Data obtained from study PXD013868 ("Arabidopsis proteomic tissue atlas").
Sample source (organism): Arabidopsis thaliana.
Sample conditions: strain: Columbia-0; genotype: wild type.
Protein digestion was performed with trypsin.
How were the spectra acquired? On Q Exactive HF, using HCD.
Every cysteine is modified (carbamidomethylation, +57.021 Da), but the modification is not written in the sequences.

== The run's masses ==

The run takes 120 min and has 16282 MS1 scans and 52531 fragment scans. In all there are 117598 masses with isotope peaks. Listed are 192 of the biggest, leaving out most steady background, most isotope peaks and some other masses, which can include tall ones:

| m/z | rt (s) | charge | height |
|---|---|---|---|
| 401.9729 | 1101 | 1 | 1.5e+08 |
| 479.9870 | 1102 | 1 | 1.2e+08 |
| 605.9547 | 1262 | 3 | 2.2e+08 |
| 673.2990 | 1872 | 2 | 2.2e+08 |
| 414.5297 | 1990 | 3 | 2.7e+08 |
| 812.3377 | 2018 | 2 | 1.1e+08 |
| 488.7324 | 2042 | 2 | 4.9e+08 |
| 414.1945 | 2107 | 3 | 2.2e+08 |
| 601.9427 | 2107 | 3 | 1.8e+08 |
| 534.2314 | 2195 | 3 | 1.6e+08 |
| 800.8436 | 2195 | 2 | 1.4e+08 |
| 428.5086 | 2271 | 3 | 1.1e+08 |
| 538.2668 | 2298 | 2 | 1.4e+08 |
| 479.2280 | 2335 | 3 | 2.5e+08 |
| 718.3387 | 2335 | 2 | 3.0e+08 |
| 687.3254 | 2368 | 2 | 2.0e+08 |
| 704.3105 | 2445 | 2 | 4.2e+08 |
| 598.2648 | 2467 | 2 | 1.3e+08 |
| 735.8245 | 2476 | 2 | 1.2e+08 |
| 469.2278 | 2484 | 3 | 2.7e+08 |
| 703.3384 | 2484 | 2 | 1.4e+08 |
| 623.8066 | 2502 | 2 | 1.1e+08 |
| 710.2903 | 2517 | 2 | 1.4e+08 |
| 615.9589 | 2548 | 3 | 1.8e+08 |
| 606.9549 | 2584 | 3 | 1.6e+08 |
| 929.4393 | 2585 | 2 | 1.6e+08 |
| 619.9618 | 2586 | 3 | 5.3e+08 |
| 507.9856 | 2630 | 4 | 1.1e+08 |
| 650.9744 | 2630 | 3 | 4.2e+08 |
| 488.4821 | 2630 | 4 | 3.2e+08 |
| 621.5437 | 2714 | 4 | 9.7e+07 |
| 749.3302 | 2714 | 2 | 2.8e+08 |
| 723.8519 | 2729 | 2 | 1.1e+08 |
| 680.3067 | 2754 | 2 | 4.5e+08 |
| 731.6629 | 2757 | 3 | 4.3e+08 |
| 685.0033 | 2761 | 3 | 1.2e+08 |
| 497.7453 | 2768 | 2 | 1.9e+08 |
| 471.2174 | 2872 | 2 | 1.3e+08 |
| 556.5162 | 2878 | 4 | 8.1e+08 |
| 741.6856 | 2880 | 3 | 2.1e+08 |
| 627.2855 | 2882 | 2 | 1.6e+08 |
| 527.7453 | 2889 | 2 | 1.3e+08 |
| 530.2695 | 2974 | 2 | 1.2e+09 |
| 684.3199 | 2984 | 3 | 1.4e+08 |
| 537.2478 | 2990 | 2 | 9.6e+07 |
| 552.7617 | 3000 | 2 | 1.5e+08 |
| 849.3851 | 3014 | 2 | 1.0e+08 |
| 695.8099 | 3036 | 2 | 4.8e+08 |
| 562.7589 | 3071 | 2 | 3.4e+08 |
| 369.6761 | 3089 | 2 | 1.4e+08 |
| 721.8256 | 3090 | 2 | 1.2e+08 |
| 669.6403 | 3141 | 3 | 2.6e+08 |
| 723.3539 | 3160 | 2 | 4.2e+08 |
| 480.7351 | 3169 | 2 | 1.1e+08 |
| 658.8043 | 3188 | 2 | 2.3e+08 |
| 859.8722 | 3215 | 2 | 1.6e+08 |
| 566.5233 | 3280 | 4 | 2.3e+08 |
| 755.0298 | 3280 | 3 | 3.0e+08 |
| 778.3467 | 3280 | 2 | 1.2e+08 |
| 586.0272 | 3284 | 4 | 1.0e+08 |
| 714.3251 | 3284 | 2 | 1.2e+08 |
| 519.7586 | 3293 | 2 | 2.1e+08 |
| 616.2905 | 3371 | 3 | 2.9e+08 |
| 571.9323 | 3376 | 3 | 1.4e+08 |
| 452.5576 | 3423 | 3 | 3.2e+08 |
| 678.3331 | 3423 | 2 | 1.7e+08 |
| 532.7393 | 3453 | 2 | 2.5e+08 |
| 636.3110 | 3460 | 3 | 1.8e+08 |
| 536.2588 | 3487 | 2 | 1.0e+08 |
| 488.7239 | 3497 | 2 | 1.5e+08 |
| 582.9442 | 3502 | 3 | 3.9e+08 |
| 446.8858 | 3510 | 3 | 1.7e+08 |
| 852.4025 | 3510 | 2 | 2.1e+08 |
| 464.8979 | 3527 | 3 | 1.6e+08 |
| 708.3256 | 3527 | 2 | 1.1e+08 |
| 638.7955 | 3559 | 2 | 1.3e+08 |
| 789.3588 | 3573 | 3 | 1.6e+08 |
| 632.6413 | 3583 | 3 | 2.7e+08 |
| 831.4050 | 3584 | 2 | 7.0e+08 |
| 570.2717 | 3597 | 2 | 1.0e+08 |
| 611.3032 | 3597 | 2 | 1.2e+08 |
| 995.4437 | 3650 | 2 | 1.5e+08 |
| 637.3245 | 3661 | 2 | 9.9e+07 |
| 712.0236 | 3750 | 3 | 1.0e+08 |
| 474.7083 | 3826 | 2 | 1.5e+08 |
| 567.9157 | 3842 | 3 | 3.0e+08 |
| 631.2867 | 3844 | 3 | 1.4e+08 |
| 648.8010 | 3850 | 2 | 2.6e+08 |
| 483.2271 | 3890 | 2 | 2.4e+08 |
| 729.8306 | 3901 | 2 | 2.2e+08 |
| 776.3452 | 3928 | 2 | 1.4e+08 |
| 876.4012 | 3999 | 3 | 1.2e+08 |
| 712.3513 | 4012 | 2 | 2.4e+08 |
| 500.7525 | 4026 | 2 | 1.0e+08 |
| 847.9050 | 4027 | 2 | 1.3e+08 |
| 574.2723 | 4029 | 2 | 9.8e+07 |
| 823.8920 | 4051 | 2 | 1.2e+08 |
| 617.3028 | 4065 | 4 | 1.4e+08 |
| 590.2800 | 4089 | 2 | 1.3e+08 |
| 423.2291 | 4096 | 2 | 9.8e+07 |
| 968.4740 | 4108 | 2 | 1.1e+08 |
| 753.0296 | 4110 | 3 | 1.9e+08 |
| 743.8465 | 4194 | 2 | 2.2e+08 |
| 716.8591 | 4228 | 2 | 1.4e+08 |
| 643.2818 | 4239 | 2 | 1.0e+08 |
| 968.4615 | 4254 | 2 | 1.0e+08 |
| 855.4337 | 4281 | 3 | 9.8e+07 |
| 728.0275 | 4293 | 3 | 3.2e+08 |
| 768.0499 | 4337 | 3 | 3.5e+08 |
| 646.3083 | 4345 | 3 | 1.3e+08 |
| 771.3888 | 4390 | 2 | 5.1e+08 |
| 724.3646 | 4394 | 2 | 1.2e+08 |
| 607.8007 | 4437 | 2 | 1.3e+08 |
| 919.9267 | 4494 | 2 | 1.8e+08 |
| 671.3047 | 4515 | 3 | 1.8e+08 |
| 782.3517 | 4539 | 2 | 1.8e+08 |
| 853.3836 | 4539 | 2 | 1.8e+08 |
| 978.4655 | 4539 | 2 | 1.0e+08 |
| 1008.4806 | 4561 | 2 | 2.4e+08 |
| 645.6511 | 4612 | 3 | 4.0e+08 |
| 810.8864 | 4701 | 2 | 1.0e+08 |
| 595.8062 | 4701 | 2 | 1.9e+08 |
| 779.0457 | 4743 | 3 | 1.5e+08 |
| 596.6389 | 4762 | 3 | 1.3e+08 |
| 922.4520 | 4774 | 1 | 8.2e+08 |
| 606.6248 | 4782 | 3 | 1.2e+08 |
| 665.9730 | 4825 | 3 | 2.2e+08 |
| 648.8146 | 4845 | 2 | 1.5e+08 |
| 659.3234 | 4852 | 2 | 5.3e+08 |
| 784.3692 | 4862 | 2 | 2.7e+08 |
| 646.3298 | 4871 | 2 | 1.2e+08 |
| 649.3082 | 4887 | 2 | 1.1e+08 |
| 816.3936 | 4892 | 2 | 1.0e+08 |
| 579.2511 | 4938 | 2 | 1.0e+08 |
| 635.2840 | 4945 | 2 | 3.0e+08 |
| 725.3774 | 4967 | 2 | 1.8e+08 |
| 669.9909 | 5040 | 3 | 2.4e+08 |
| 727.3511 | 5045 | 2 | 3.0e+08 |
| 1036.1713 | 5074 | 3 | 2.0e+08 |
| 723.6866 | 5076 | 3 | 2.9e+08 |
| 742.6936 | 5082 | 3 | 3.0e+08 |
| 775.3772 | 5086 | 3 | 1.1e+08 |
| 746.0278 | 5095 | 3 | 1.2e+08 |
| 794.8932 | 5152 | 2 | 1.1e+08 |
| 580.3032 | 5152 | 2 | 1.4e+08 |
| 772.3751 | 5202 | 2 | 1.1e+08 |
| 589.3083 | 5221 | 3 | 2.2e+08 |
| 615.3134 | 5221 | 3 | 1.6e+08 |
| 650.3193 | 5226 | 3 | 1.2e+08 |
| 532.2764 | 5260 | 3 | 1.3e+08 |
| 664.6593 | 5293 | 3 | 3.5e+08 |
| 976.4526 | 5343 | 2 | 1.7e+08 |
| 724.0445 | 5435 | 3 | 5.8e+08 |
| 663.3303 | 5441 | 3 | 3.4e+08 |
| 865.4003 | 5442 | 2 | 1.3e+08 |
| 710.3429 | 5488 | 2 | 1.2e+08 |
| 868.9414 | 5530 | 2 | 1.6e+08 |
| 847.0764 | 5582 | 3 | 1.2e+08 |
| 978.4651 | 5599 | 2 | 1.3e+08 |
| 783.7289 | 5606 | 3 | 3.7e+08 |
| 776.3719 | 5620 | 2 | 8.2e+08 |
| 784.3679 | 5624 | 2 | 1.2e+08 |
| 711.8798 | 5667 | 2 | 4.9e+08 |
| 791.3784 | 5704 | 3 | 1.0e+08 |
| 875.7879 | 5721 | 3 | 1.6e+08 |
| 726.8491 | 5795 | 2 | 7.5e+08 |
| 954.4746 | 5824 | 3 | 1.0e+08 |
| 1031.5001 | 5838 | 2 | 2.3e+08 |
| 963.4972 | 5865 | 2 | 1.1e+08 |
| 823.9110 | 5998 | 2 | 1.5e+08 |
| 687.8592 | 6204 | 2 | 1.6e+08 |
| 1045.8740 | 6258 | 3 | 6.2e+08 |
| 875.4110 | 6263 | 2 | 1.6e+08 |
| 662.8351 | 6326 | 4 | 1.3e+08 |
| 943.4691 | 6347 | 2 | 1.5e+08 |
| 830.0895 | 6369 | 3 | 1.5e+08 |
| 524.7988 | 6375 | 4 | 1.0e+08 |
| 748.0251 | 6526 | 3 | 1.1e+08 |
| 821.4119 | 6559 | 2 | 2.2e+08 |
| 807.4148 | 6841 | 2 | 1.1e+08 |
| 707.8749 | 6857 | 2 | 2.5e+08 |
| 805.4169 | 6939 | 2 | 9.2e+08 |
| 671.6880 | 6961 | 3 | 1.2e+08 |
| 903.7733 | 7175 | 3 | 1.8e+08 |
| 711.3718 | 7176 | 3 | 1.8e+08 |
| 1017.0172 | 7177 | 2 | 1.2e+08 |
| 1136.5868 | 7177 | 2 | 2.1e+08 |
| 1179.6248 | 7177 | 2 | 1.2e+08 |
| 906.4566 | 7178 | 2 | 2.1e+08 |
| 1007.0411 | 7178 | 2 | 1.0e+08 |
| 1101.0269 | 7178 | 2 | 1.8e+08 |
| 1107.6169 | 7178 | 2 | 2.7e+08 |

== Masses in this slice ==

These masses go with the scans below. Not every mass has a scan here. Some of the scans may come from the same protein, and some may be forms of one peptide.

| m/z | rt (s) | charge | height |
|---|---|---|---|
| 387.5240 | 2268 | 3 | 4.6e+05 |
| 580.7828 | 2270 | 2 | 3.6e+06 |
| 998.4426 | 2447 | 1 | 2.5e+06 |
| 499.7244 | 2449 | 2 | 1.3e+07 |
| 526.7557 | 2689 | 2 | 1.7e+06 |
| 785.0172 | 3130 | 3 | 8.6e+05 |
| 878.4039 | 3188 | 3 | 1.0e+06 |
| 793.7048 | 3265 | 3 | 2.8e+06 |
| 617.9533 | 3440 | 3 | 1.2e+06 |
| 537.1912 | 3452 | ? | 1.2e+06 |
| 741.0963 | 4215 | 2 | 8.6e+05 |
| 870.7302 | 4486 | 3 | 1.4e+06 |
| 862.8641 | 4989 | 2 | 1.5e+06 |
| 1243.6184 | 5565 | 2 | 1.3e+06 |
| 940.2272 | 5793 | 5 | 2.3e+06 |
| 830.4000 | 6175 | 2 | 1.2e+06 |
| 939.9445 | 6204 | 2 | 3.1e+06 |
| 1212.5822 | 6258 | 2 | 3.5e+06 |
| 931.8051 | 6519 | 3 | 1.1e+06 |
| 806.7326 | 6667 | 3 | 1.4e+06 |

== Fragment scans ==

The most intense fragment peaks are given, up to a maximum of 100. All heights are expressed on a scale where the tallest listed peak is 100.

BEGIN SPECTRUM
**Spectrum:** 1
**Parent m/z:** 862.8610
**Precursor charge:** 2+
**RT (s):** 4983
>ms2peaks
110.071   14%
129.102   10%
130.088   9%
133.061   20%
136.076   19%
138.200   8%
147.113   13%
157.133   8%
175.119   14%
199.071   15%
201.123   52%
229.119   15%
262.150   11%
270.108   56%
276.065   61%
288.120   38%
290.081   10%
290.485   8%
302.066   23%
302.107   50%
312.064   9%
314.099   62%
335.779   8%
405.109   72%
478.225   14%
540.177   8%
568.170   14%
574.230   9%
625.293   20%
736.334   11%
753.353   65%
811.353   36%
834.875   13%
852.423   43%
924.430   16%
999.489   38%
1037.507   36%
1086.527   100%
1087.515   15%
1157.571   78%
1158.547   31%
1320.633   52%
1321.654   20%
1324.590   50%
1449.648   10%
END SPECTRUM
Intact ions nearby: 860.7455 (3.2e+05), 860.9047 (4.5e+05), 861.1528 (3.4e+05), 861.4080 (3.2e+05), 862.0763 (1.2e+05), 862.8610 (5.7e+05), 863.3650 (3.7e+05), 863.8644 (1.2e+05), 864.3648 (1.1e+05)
Possible identities: {"DCEYASFVQFSESR": "99%"}
Protein: Protein NETWORKED 1D (NET1D, F4HZB5)
Identified fragments:
136.076  Y immonium
175.119  y1
262.150  y2
276.065  b2
290.081  int CE
405.109  b3
478.225  y4
540.177  a4
568.170  b4
625.293  y5
736.334  y6-NH3
753.353  y6
852.423  y7
999.489  y8
1086.527  y9
1157.571  y10
1320.633  y11
1449.648  y12

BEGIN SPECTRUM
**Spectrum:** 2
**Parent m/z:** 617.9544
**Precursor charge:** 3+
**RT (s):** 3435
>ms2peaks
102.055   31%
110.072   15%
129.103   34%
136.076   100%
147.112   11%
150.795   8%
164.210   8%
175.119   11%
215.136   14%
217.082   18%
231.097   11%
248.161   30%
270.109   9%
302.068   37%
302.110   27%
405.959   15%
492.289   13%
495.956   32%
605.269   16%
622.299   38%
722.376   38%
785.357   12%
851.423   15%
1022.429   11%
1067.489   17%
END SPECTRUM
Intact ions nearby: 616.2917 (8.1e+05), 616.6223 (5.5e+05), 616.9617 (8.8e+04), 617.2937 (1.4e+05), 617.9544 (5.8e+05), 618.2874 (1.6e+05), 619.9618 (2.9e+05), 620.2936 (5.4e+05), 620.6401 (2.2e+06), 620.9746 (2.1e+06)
Possible identities: {"QNHEIYSEETEMITK": "99%"}
Protein: Protein NETWORKED 1D (NET1D, F4HZB5)
Identified fragments:
102.055  E immonium
110.072  H immonium
129.103  y1-H2O
136.076  Y immonium
147.112  y1
217.082  int SE
231.097  int ET
248.161  y2
492.289  y4
605.269  b5-NH3
622.299  b5
722.376  y6
785.357  b6
851.423  y7
1067.489  y9

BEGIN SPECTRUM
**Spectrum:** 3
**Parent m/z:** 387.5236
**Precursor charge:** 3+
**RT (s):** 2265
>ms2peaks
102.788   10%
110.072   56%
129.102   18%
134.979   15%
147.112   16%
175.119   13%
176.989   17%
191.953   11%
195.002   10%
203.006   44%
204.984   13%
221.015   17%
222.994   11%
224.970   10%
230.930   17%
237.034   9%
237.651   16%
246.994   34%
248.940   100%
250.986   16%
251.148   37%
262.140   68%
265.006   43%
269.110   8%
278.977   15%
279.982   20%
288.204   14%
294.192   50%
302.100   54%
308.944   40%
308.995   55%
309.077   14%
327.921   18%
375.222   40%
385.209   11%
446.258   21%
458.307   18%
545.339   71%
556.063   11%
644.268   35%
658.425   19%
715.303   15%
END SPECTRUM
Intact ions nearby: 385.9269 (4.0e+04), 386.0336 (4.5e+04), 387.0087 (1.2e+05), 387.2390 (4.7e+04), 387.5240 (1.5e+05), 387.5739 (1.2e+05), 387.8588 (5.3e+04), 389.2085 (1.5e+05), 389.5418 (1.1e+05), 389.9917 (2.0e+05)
Possible identities: {"IHYDDAAIDK": "99%"}
Protein: CHD3-type chromatin-remodeling factor PICKLE (PKL, Q9S775)
Identified fragments:
110.072  H immonium
129.102  y1-H2O
147.112  y1
251.148  b2
262.140  y2
375.222  y3
446.258  y4
644.268  b5
715.303  b6

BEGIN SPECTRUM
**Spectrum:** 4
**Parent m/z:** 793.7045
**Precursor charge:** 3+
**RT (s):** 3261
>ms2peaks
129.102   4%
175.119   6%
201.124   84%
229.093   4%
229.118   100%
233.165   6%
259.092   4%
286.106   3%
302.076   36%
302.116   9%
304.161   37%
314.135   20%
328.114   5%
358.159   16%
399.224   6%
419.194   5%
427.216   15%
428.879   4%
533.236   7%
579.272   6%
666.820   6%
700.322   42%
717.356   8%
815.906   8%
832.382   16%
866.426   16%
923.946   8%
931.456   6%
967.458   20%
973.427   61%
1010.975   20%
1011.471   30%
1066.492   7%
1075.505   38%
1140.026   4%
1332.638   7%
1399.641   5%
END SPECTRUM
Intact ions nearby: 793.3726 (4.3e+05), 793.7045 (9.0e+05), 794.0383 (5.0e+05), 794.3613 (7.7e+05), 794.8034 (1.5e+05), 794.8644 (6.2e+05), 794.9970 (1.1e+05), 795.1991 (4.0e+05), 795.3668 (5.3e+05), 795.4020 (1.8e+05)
Possible identities: {"VEESSDTANIASDKVDAINDER with an M+1 precursor": "99%"}
Protein: Phosphatidate phosphatase PAH1 (PAH1, Q9SF47)
Identified fragments:
175.119  y1
201.124  a2
229.118  b2
259.092  int EE
304.161  y2
358.159  b3
399.224  int VDAI
419.194  y3
533.236  y4
579.272  y10-NH3^2+
666.820  y12^2+
700.322  y6-NH3
717.356  y6
815.906  y15^2+
832.382  y7
866.426  y16^2+
923.946  y17^2+
931.456  y8
967.458  y18^2+
1010.975  y19^2+
1011.471  y19^2+ M+1
1066.492  y20-H2O^2+
1075.505  y20^2+
1140.026  y21^2+
1332.638  y12

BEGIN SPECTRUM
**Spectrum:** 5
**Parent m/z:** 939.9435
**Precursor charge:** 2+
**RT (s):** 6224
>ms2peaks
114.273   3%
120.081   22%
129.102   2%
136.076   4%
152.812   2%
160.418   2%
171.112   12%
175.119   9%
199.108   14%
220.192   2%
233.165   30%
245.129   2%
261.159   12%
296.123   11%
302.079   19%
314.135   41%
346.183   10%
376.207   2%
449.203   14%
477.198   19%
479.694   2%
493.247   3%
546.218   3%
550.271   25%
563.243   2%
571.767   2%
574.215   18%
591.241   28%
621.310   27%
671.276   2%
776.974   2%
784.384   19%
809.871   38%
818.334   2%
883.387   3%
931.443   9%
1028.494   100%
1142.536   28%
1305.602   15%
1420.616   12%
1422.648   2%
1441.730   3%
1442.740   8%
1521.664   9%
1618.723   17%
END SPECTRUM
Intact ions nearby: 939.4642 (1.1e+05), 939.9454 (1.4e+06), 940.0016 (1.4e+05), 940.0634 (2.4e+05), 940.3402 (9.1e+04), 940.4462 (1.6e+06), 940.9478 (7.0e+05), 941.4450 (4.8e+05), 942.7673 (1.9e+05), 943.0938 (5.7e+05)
Possible identities: {"LFPTDYNPFYAGFGNR": "99%"}
Protein: Phosphatidate phosphatase PAH1 (PAH1, Q9SF47)
Identified fragments:
120.081  F immonium
136.076  Y immonium
171.112  int PT-CO
175.119  y1
199.108  int PT
233.165  a2
245.129  int FP
261.159  b2
296.123  int PTD-H2O
314.135  int PTD
346.183  y3
477.198  int PTDY
493.247  y4
550.271  y5
571.767  y10^2+
591.241  int PTDYN
621.310  y6
784.384  y7
809.871  y14^2+
883.387  y15^2+
931.443  y8
1028.494  y9
1142.536  y10
1305.602  y11
1420.616  y12
1521.664  y13
1618.723  y14

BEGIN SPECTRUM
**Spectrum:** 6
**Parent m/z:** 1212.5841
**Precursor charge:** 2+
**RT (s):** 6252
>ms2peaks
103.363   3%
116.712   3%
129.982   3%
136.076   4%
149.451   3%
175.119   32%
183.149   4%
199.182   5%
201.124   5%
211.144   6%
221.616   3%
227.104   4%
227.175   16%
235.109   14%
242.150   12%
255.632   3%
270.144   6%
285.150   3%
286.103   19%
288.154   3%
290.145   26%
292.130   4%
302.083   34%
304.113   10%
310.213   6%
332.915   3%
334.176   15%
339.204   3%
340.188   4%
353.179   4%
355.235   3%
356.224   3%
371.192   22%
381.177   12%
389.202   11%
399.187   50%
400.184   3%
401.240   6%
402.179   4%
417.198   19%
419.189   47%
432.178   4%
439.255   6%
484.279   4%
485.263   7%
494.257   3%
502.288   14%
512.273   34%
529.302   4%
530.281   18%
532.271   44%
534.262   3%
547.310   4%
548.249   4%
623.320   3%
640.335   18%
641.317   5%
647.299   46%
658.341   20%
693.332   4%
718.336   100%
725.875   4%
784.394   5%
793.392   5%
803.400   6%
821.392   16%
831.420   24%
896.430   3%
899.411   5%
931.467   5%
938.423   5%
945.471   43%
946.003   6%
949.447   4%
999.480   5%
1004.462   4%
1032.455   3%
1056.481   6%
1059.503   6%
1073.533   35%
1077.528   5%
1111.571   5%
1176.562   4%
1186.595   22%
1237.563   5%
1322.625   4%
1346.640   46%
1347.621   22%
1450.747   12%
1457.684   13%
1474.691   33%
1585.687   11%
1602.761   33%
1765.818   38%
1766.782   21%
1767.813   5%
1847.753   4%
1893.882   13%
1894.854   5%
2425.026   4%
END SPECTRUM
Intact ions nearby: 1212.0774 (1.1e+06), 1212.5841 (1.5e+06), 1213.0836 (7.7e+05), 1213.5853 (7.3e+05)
Possible identities: {"ESSLLQYQQCLQNIADLEDR with an M+1 precursor": "99%"}
Protein: Protein NETWORKED 1D (NET1D, F4HZB5)
Identified fragments:
136.076  Y immonium
175.119  y1
199.182  int LL-CO
201.124  int SL
227.175  int LL
242.150  int LQ
270.144  int SSL-H2O
286.103  b3-H2O
288.154  int SSL
290.145  y2
292.130  int QY
304.113  b3
355.235  int LLQ
389.202  a4
399.187  b4-H2O
401.240  int SSLL
402.179  int QCL
417.198  b4
419.189  y3
502.288  a5
512.273  b5-H2O
530.281  b5
532.271  y4
548.249  int QYQQ
640.335  b6-H2O
641.317  b6-NH3
647.299  y5
658.341  b6
718.336  y6
803.400  b7-H2O
821.392  b7
831.420  y7
938.423  y15-H2O^2+
945.471  y8
949.447  b8
1056.481  y9-NH3
1059.503  b9-H2O
1073.533  y9
1077.528  b9
1186.595  y10
1237.563  b10
1346.640  y11
1457.684  y12-NH3
1474.691  y12
1602.761  y13
1765.818  y14
1893.882  y15

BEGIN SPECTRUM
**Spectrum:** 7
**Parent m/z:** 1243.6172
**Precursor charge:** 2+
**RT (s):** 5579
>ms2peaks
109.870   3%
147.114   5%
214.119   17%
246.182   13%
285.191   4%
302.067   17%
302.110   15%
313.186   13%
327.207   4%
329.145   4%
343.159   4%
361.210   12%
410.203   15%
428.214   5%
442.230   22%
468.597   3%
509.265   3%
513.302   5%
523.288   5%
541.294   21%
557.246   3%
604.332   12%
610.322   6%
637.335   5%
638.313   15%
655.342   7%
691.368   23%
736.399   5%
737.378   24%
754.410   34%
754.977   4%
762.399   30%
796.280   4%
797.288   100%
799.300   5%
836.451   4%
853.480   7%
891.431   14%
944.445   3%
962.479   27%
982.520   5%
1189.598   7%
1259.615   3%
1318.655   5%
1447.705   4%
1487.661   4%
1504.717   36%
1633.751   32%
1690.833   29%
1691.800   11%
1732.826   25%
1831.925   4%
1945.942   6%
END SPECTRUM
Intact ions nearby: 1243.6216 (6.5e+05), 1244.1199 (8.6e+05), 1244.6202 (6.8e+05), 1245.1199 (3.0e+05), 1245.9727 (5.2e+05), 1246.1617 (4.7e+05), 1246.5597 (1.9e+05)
Possible identities: {"GGVVDLNVVEGEENIAEASGSVDVK": "99%"}
Protein: CHD3-type chromatin-remodeling factor PICKLE (PKL, Q9S775)
Identified fragments:
147.114  y1
214.119  b3
246.182  y2
285.191  a4
313.186  b4
343.159  int DLN
361.210  y3
410.203  b5-H2O
428.214  b5
442.230  int VDLN
513.302  a6
523.288  b6-H2O
541.294  b6
604.332  y6
637.335  b7-H2O
638.313  b7-NH3
655.342  b7
691.368  y7
736.399  b8-H2O
737.378  b8-NH3
754.410  b8
762.399  y8
836.451  b9-NH3
853.480  b9
891.431  y9
962.479  y10
982.520  b10
1189.598  y12
1318.655  y13
1447.705  y14
1504.717  y15
1633.751  y16
1732.826  y17
1945.942  y19

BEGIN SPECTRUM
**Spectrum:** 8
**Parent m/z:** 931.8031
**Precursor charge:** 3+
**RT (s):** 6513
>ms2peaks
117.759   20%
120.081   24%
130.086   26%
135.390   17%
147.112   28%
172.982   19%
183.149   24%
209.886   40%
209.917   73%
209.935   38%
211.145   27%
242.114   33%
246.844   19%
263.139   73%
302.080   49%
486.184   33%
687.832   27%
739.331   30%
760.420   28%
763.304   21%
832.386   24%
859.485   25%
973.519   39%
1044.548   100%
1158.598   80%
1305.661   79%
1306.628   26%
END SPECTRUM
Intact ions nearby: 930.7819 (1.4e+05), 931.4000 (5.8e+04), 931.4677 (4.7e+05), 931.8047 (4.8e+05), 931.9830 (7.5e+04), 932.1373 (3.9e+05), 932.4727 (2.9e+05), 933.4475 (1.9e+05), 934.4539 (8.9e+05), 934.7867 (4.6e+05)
Possible identities: {"KLSEENMVLENSLFNANVELEELK with an M+1 precursor": "85%"}
Protein: Protein NETWORKED 1D (NET1D, F4HZB5)
Identified fragments:
120.081  F immonium
130.086  y1-NH3
147.112  y1
687.832  b12^2+
832.386  b7
859.485  y7
973.519  y8
1044.548  b9
1158.598  y10
1305.661  y11

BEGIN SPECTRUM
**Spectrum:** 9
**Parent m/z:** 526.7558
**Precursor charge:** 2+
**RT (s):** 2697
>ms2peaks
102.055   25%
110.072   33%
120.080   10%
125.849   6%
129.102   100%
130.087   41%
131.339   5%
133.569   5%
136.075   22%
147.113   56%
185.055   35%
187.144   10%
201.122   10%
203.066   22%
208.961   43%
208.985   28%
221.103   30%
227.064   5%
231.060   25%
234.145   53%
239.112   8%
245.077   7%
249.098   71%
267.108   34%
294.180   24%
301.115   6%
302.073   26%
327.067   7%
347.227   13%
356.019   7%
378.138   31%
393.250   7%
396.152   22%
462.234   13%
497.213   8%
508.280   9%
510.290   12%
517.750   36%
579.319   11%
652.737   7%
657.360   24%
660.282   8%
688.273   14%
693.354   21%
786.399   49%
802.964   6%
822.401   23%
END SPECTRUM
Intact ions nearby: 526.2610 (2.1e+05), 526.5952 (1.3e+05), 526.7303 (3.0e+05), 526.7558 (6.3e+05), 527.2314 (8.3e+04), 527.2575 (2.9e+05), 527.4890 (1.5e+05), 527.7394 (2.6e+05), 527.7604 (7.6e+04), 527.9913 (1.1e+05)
Possible identities: {"EHEFYLSK": "99%"}
Protein: CHD3-type chromatin-remodeling factor PICKLE (PKL, Q9S775)
Identified fragments:
102.055  a1
110.072  H immonium
120.080  F immonium
129.102  y1-H2O
130.087  y1-NH3
136.075  Y immonium
147.113  y1
201.122  int LS
234.145  y2
239.112  a2
249.098  b2-H2O
267.108  b2
347.227  y3
378.138  b3-H2O
396.152  b3
462.234  y7^2+
510.290  y4
517.750  precursor-H2O^2+
657.360  y5
688.273  b5-H2O
786.399  y6

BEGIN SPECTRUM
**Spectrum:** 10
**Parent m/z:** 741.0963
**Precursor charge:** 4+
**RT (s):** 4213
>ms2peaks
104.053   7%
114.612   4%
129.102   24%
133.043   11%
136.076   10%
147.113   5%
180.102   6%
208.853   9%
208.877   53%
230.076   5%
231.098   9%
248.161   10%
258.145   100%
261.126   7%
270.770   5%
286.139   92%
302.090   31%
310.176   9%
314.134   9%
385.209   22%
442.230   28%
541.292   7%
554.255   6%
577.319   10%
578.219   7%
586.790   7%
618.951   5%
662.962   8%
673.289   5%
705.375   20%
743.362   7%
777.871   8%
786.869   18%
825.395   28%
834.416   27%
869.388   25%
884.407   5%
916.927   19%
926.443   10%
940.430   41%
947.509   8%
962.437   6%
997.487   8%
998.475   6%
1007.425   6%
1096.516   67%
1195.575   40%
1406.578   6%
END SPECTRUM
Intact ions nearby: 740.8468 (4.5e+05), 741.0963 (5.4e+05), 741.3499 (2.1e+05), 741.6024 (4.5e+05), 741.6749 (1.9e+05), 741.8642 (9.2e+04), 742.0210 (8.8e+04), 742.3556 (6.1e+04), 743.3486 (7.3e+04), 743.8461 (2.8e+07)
Possible identities: {"DNAEKDSHDAERDLLGSCLEQSELTK with an M+1 precursor": "90%"}
Protein: Phosphatidate phosphatase PAH1 (PAH1, Q9SF47)
Identified fragments:
129.102  y1-H2O
133.043  C(cam) immonium
147.113  y1
230.076  b2
248.161  y2
577.319  y5
673.289  b6
705.375  y6
834.416  y7
947.509  y8
1007.425  b18^2+

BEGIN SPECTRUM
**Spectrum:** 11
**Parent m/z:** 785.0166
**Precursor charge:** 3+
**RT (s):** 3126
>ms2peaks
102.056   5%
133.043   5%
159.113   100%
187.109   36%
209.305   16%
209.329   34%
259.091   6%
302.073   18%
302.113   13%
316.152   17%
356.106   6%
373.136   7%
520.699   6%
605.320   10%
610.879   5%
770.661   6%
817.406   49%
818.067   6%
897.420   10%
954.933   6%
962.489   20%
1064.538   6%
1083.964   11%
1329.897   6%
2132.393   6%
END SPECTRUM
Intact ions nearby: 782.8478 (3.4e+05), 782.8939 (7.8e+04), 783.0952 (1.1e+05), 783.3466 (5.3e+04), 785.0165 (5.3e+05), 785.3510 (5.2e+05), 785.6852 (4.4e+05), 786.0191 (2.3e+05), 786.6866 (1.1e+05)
Possible identities: {"SVEEDCPSTSDAIELDGSEKGK": "90%"}
Protein: non-specific serine/threonine protein kinase (SRPK4, F4J982)
Identified fragments:
102.056  E immonium
133.043  C(cam) immonium
159.113  a2
187.109  b2
316.152  b3
817.406  y16^2+
897.420  y17^2+
954.933  y18^2+
962.489  y9
1083.964  y20^2+

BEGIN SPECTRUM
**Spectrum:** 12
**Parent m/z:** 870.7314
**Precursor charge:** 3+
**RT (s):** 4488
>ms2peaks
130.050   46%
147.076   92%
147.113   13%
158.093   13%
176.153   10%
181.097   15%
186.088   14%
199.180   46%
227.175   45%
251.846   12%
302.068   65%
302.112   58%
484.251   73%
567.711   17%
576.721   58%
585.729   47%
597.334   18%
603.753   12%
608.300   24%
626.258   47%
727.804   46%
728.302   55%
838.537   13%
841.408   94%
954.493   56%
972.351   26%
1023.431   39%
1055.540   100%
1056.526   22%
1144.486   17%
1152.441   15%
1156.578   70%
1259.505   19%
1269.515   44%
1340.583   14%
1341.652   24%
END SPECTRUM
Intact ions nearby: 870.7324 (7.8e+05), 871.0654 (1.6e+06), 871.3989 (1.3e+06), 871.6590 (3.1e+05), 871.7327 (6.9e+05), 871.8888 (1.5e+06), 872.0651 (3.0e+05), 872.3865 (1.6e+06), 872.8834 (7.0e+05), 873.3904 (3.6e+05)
Possible identities: {"GSGVCHDDSGPTVNATTIDELHSLQ": "90%"}
Protein: Phosphoenolpyruvate carboxykinase (ATP) 1 (PCK1, Q9T074)
Identified fragments:
130.050  y1-NH3
147.076  y1
158.093  int NA-CO
186.088  int NA
484.251  y4
576.721  b12-H2O^2+
585.729  b12^2+
597.334  y5
626.258  b13-H2O^2+
727.804  b15^2+
728.302  b15^2+ M+1
841.408  y7
954.493  y8
972.351  b10
1055.540  y9
1152.441  b12-H2O
1156.578  y10
1269.515  b13
1341.652  y12

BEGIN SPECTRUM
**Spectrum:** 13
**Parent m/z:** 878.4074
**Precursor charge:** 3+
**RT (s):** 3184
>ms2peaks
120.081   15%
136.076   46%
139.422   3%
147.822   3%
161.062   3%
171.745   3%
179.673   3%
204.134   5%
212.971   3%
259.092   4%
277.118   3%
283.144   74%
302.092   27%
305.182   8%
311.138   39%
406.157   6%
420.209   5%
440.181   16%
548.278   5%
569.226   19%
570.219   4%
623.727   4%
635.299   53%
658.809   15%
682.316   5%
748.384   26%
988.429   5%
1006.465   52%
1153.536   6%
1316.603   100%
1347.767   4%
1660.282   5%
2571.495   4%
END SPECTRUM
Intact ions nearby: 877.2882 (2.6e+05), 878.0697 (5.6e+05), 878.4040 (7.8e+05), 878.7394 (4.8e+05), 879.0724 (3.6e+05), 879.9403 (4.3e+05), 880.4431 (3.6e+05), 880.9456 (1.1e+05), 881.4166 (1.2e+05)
Possible identities: unknown

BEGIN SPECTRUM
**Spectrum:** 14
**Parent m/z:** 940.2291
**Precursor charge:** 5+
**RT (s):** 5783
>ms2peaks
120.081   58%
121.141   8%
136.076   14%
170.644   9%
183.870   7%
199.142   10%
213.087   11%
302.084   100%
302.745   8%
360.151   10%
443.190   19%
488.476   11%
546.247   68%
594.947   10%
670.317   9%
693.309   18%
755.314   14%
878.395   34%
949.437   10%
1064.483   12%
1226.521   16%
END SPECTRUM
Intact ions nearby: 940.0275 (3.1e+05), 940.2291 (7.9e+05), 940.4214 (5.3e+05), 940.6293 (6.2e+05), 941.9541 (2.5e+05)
Possible identities: {"AYHSLFM(ox)HNMCIRPTQEELESFGTPDFTIYNAGQFPCNR with an M+2 precursor": "30%", "AYHSLFMHNM(ox)CIRPTQEELESFGTPDFTIYNAGQFPCNR with an M+2 precursor": "30%"}
Protein: Phosphoenolpyruvate carboxykinase (ATP) 1 (PCK1, Q9T074), if the peptide is right
Identified fragments under the best match:
120.081  F immonium
136.076  Y immonium
213.087  int PD
546.247  y4
670.317  y11^2+
693.309  y5
878.395  y7
949.437  y8
1226.521  y10

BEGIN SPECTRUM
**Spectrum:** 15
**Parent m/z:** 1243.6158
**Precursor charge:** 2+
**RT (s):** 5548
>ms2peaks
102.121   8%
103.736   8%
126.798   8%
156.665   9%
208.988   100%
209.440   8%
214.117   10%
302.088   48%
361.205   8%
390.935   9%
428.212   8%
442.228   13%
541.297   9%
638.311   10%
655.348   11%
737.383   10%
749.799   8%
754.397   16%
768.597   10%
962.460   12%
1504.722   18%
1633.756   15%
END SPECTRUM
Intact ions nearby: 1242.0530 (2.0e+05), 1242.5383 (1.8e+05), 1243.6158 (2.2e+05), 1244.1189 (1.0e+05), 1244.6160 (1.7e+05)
Same precursor as scan 7. The peaks in common include scan 7's b3, b5, b6, b7, b8, y3, y15 and y16.
Possible identities: {"GGVVDLNVVEGEENIAEASGSVDVK": "90%"}
Protein: CHD3-type chromatin-remodeling factor PICKLE (PKL, Q9S775)
Identified fragments:
214.117  b3
361.205  y3
428.212  b5
442.228  int VDLN
541.297  b6
638.311  b7-NH3
655.348  b7
737.383  b8-NH3
754.397  b8
1504.722  y15
1633.756  y16

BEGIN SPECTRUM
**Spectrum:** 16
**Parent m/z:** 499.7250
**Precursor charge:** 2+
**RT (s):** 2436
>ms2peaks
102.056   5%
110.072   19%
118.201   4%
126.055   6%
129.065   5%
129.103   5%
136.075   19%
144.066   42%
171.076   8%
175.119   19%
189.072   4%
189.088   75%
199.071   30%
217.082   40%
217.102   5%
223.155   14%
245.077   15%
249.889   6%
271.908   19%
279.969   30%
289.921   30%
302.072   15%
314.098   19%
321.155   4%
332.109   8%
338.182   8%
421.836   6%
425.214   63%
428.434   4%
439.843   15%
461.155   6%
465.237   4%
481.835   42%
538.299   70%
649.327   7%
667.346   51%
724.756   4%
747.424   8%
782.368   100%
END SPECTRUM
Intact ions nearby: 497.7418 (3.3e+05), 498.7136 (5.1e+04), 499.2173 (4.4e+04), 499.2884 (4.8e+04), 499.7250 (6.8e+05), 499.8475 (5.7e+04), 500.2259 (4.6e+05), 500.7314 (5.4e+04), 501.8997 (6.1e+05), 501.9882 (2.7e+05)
Possible identities: {"DTDELSYR": "99%"}
Protein: Phosphatidate phosphatase PAH1 (PAH1, Q9SF47)
Identified fragments:
102.056  E immonium
136.075  Y immonium
175.119  y1
189.088  a2
199.071  b2-H2O
217.082  b2
245.077  int DE
314.098  b3-H2O
321.155  y2-NH3
332.109  b3
338.182  y2
425.214  y3
461.155  b4
538.299  y4
649.327  y5-H2O
667.346  y5
782.368  y6

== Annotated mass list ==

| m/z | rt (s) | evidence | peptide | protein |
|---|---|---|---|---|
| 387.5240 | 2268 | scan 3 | IHYDDAAIDK | PKL |
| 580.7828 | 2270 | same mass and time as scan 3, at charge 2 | IHYDDAAIDK | PKL |
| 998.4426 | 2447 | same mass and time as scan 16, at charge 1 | DTDELSYR | PAH1 |
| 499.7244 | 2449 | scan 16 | DTDELSYR | PAH1 |
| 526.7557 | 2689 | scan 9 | EHEFYLSK | PKL |
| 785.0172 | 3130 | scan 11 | SVEEDCPSTSDAIELDGSEKGK | SRPK4 |
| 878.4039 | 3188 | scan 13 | not assigned | - |
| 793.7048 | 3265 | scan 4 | VEESSDTANIASDKVDAINDER with an M+1 precursor | PAH1 |
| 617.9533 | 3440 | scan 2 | QNHEIYSEETEMITK | NET1D |
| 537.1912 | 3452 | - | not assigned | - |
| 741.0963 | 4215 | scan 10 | DNAEKDSHDAERDLLGSCLEQSELTK with an M+1 precursor | PAH1 |
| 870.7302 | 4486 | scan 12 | GSGVCHDDSGPTVNATTIDELHSLQ | PCK1 |
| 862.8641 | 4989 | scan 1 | DCEYASFVQFSESR | NET1D |
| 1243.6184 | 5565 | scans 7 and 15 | GGVVDLNVVEGEENIAEASGSVDVK | PKL |
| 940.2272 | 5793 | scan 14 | AYHSLFM(ox)HNMCIRPTQEELESFGTPDFTIYNAGQFPCNR with an M+2 precursor (only a guess) | PCK1, if the peptide is right |
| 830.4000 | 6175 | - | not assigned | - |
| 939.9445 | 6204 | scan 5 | LFPTDYNPFYAGFGNR | PAH1 |
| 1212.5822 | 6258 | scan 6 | ESSLLQYQQCLQNIADLEDR with an M+1 precursor | NET1D |
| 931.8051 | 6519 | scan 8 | KLSEENMVLENSLFNANVELEELK with an M+1 precursor | NET1D |
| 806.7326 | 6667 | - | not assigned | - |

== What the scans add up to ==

- Scans 1, 2, 6 and 8: 4 peptides of Protein NETWORKED 1D (NET1D, F4HZB5). These scans cover residues 286-305, 731-754, 831-844 and 1474-1488 of its 1733 residues.
- Scans 3, 7, 9 and 15: 3 peptides of CHD3-type chromatin-remodeling factor PICKLE (PKL, Q9S775). These scans cover residues 363-370, 782-791 and 1344-1368 of its 1384 residues.
- Scans 4, 5, 10 and 16: 4 peptides of Phosphatidate phosphatase PAH1 (PAH1, Q9SF47). These scans cover residues 253-274, 283-308 and 815-838 of its 904 residues.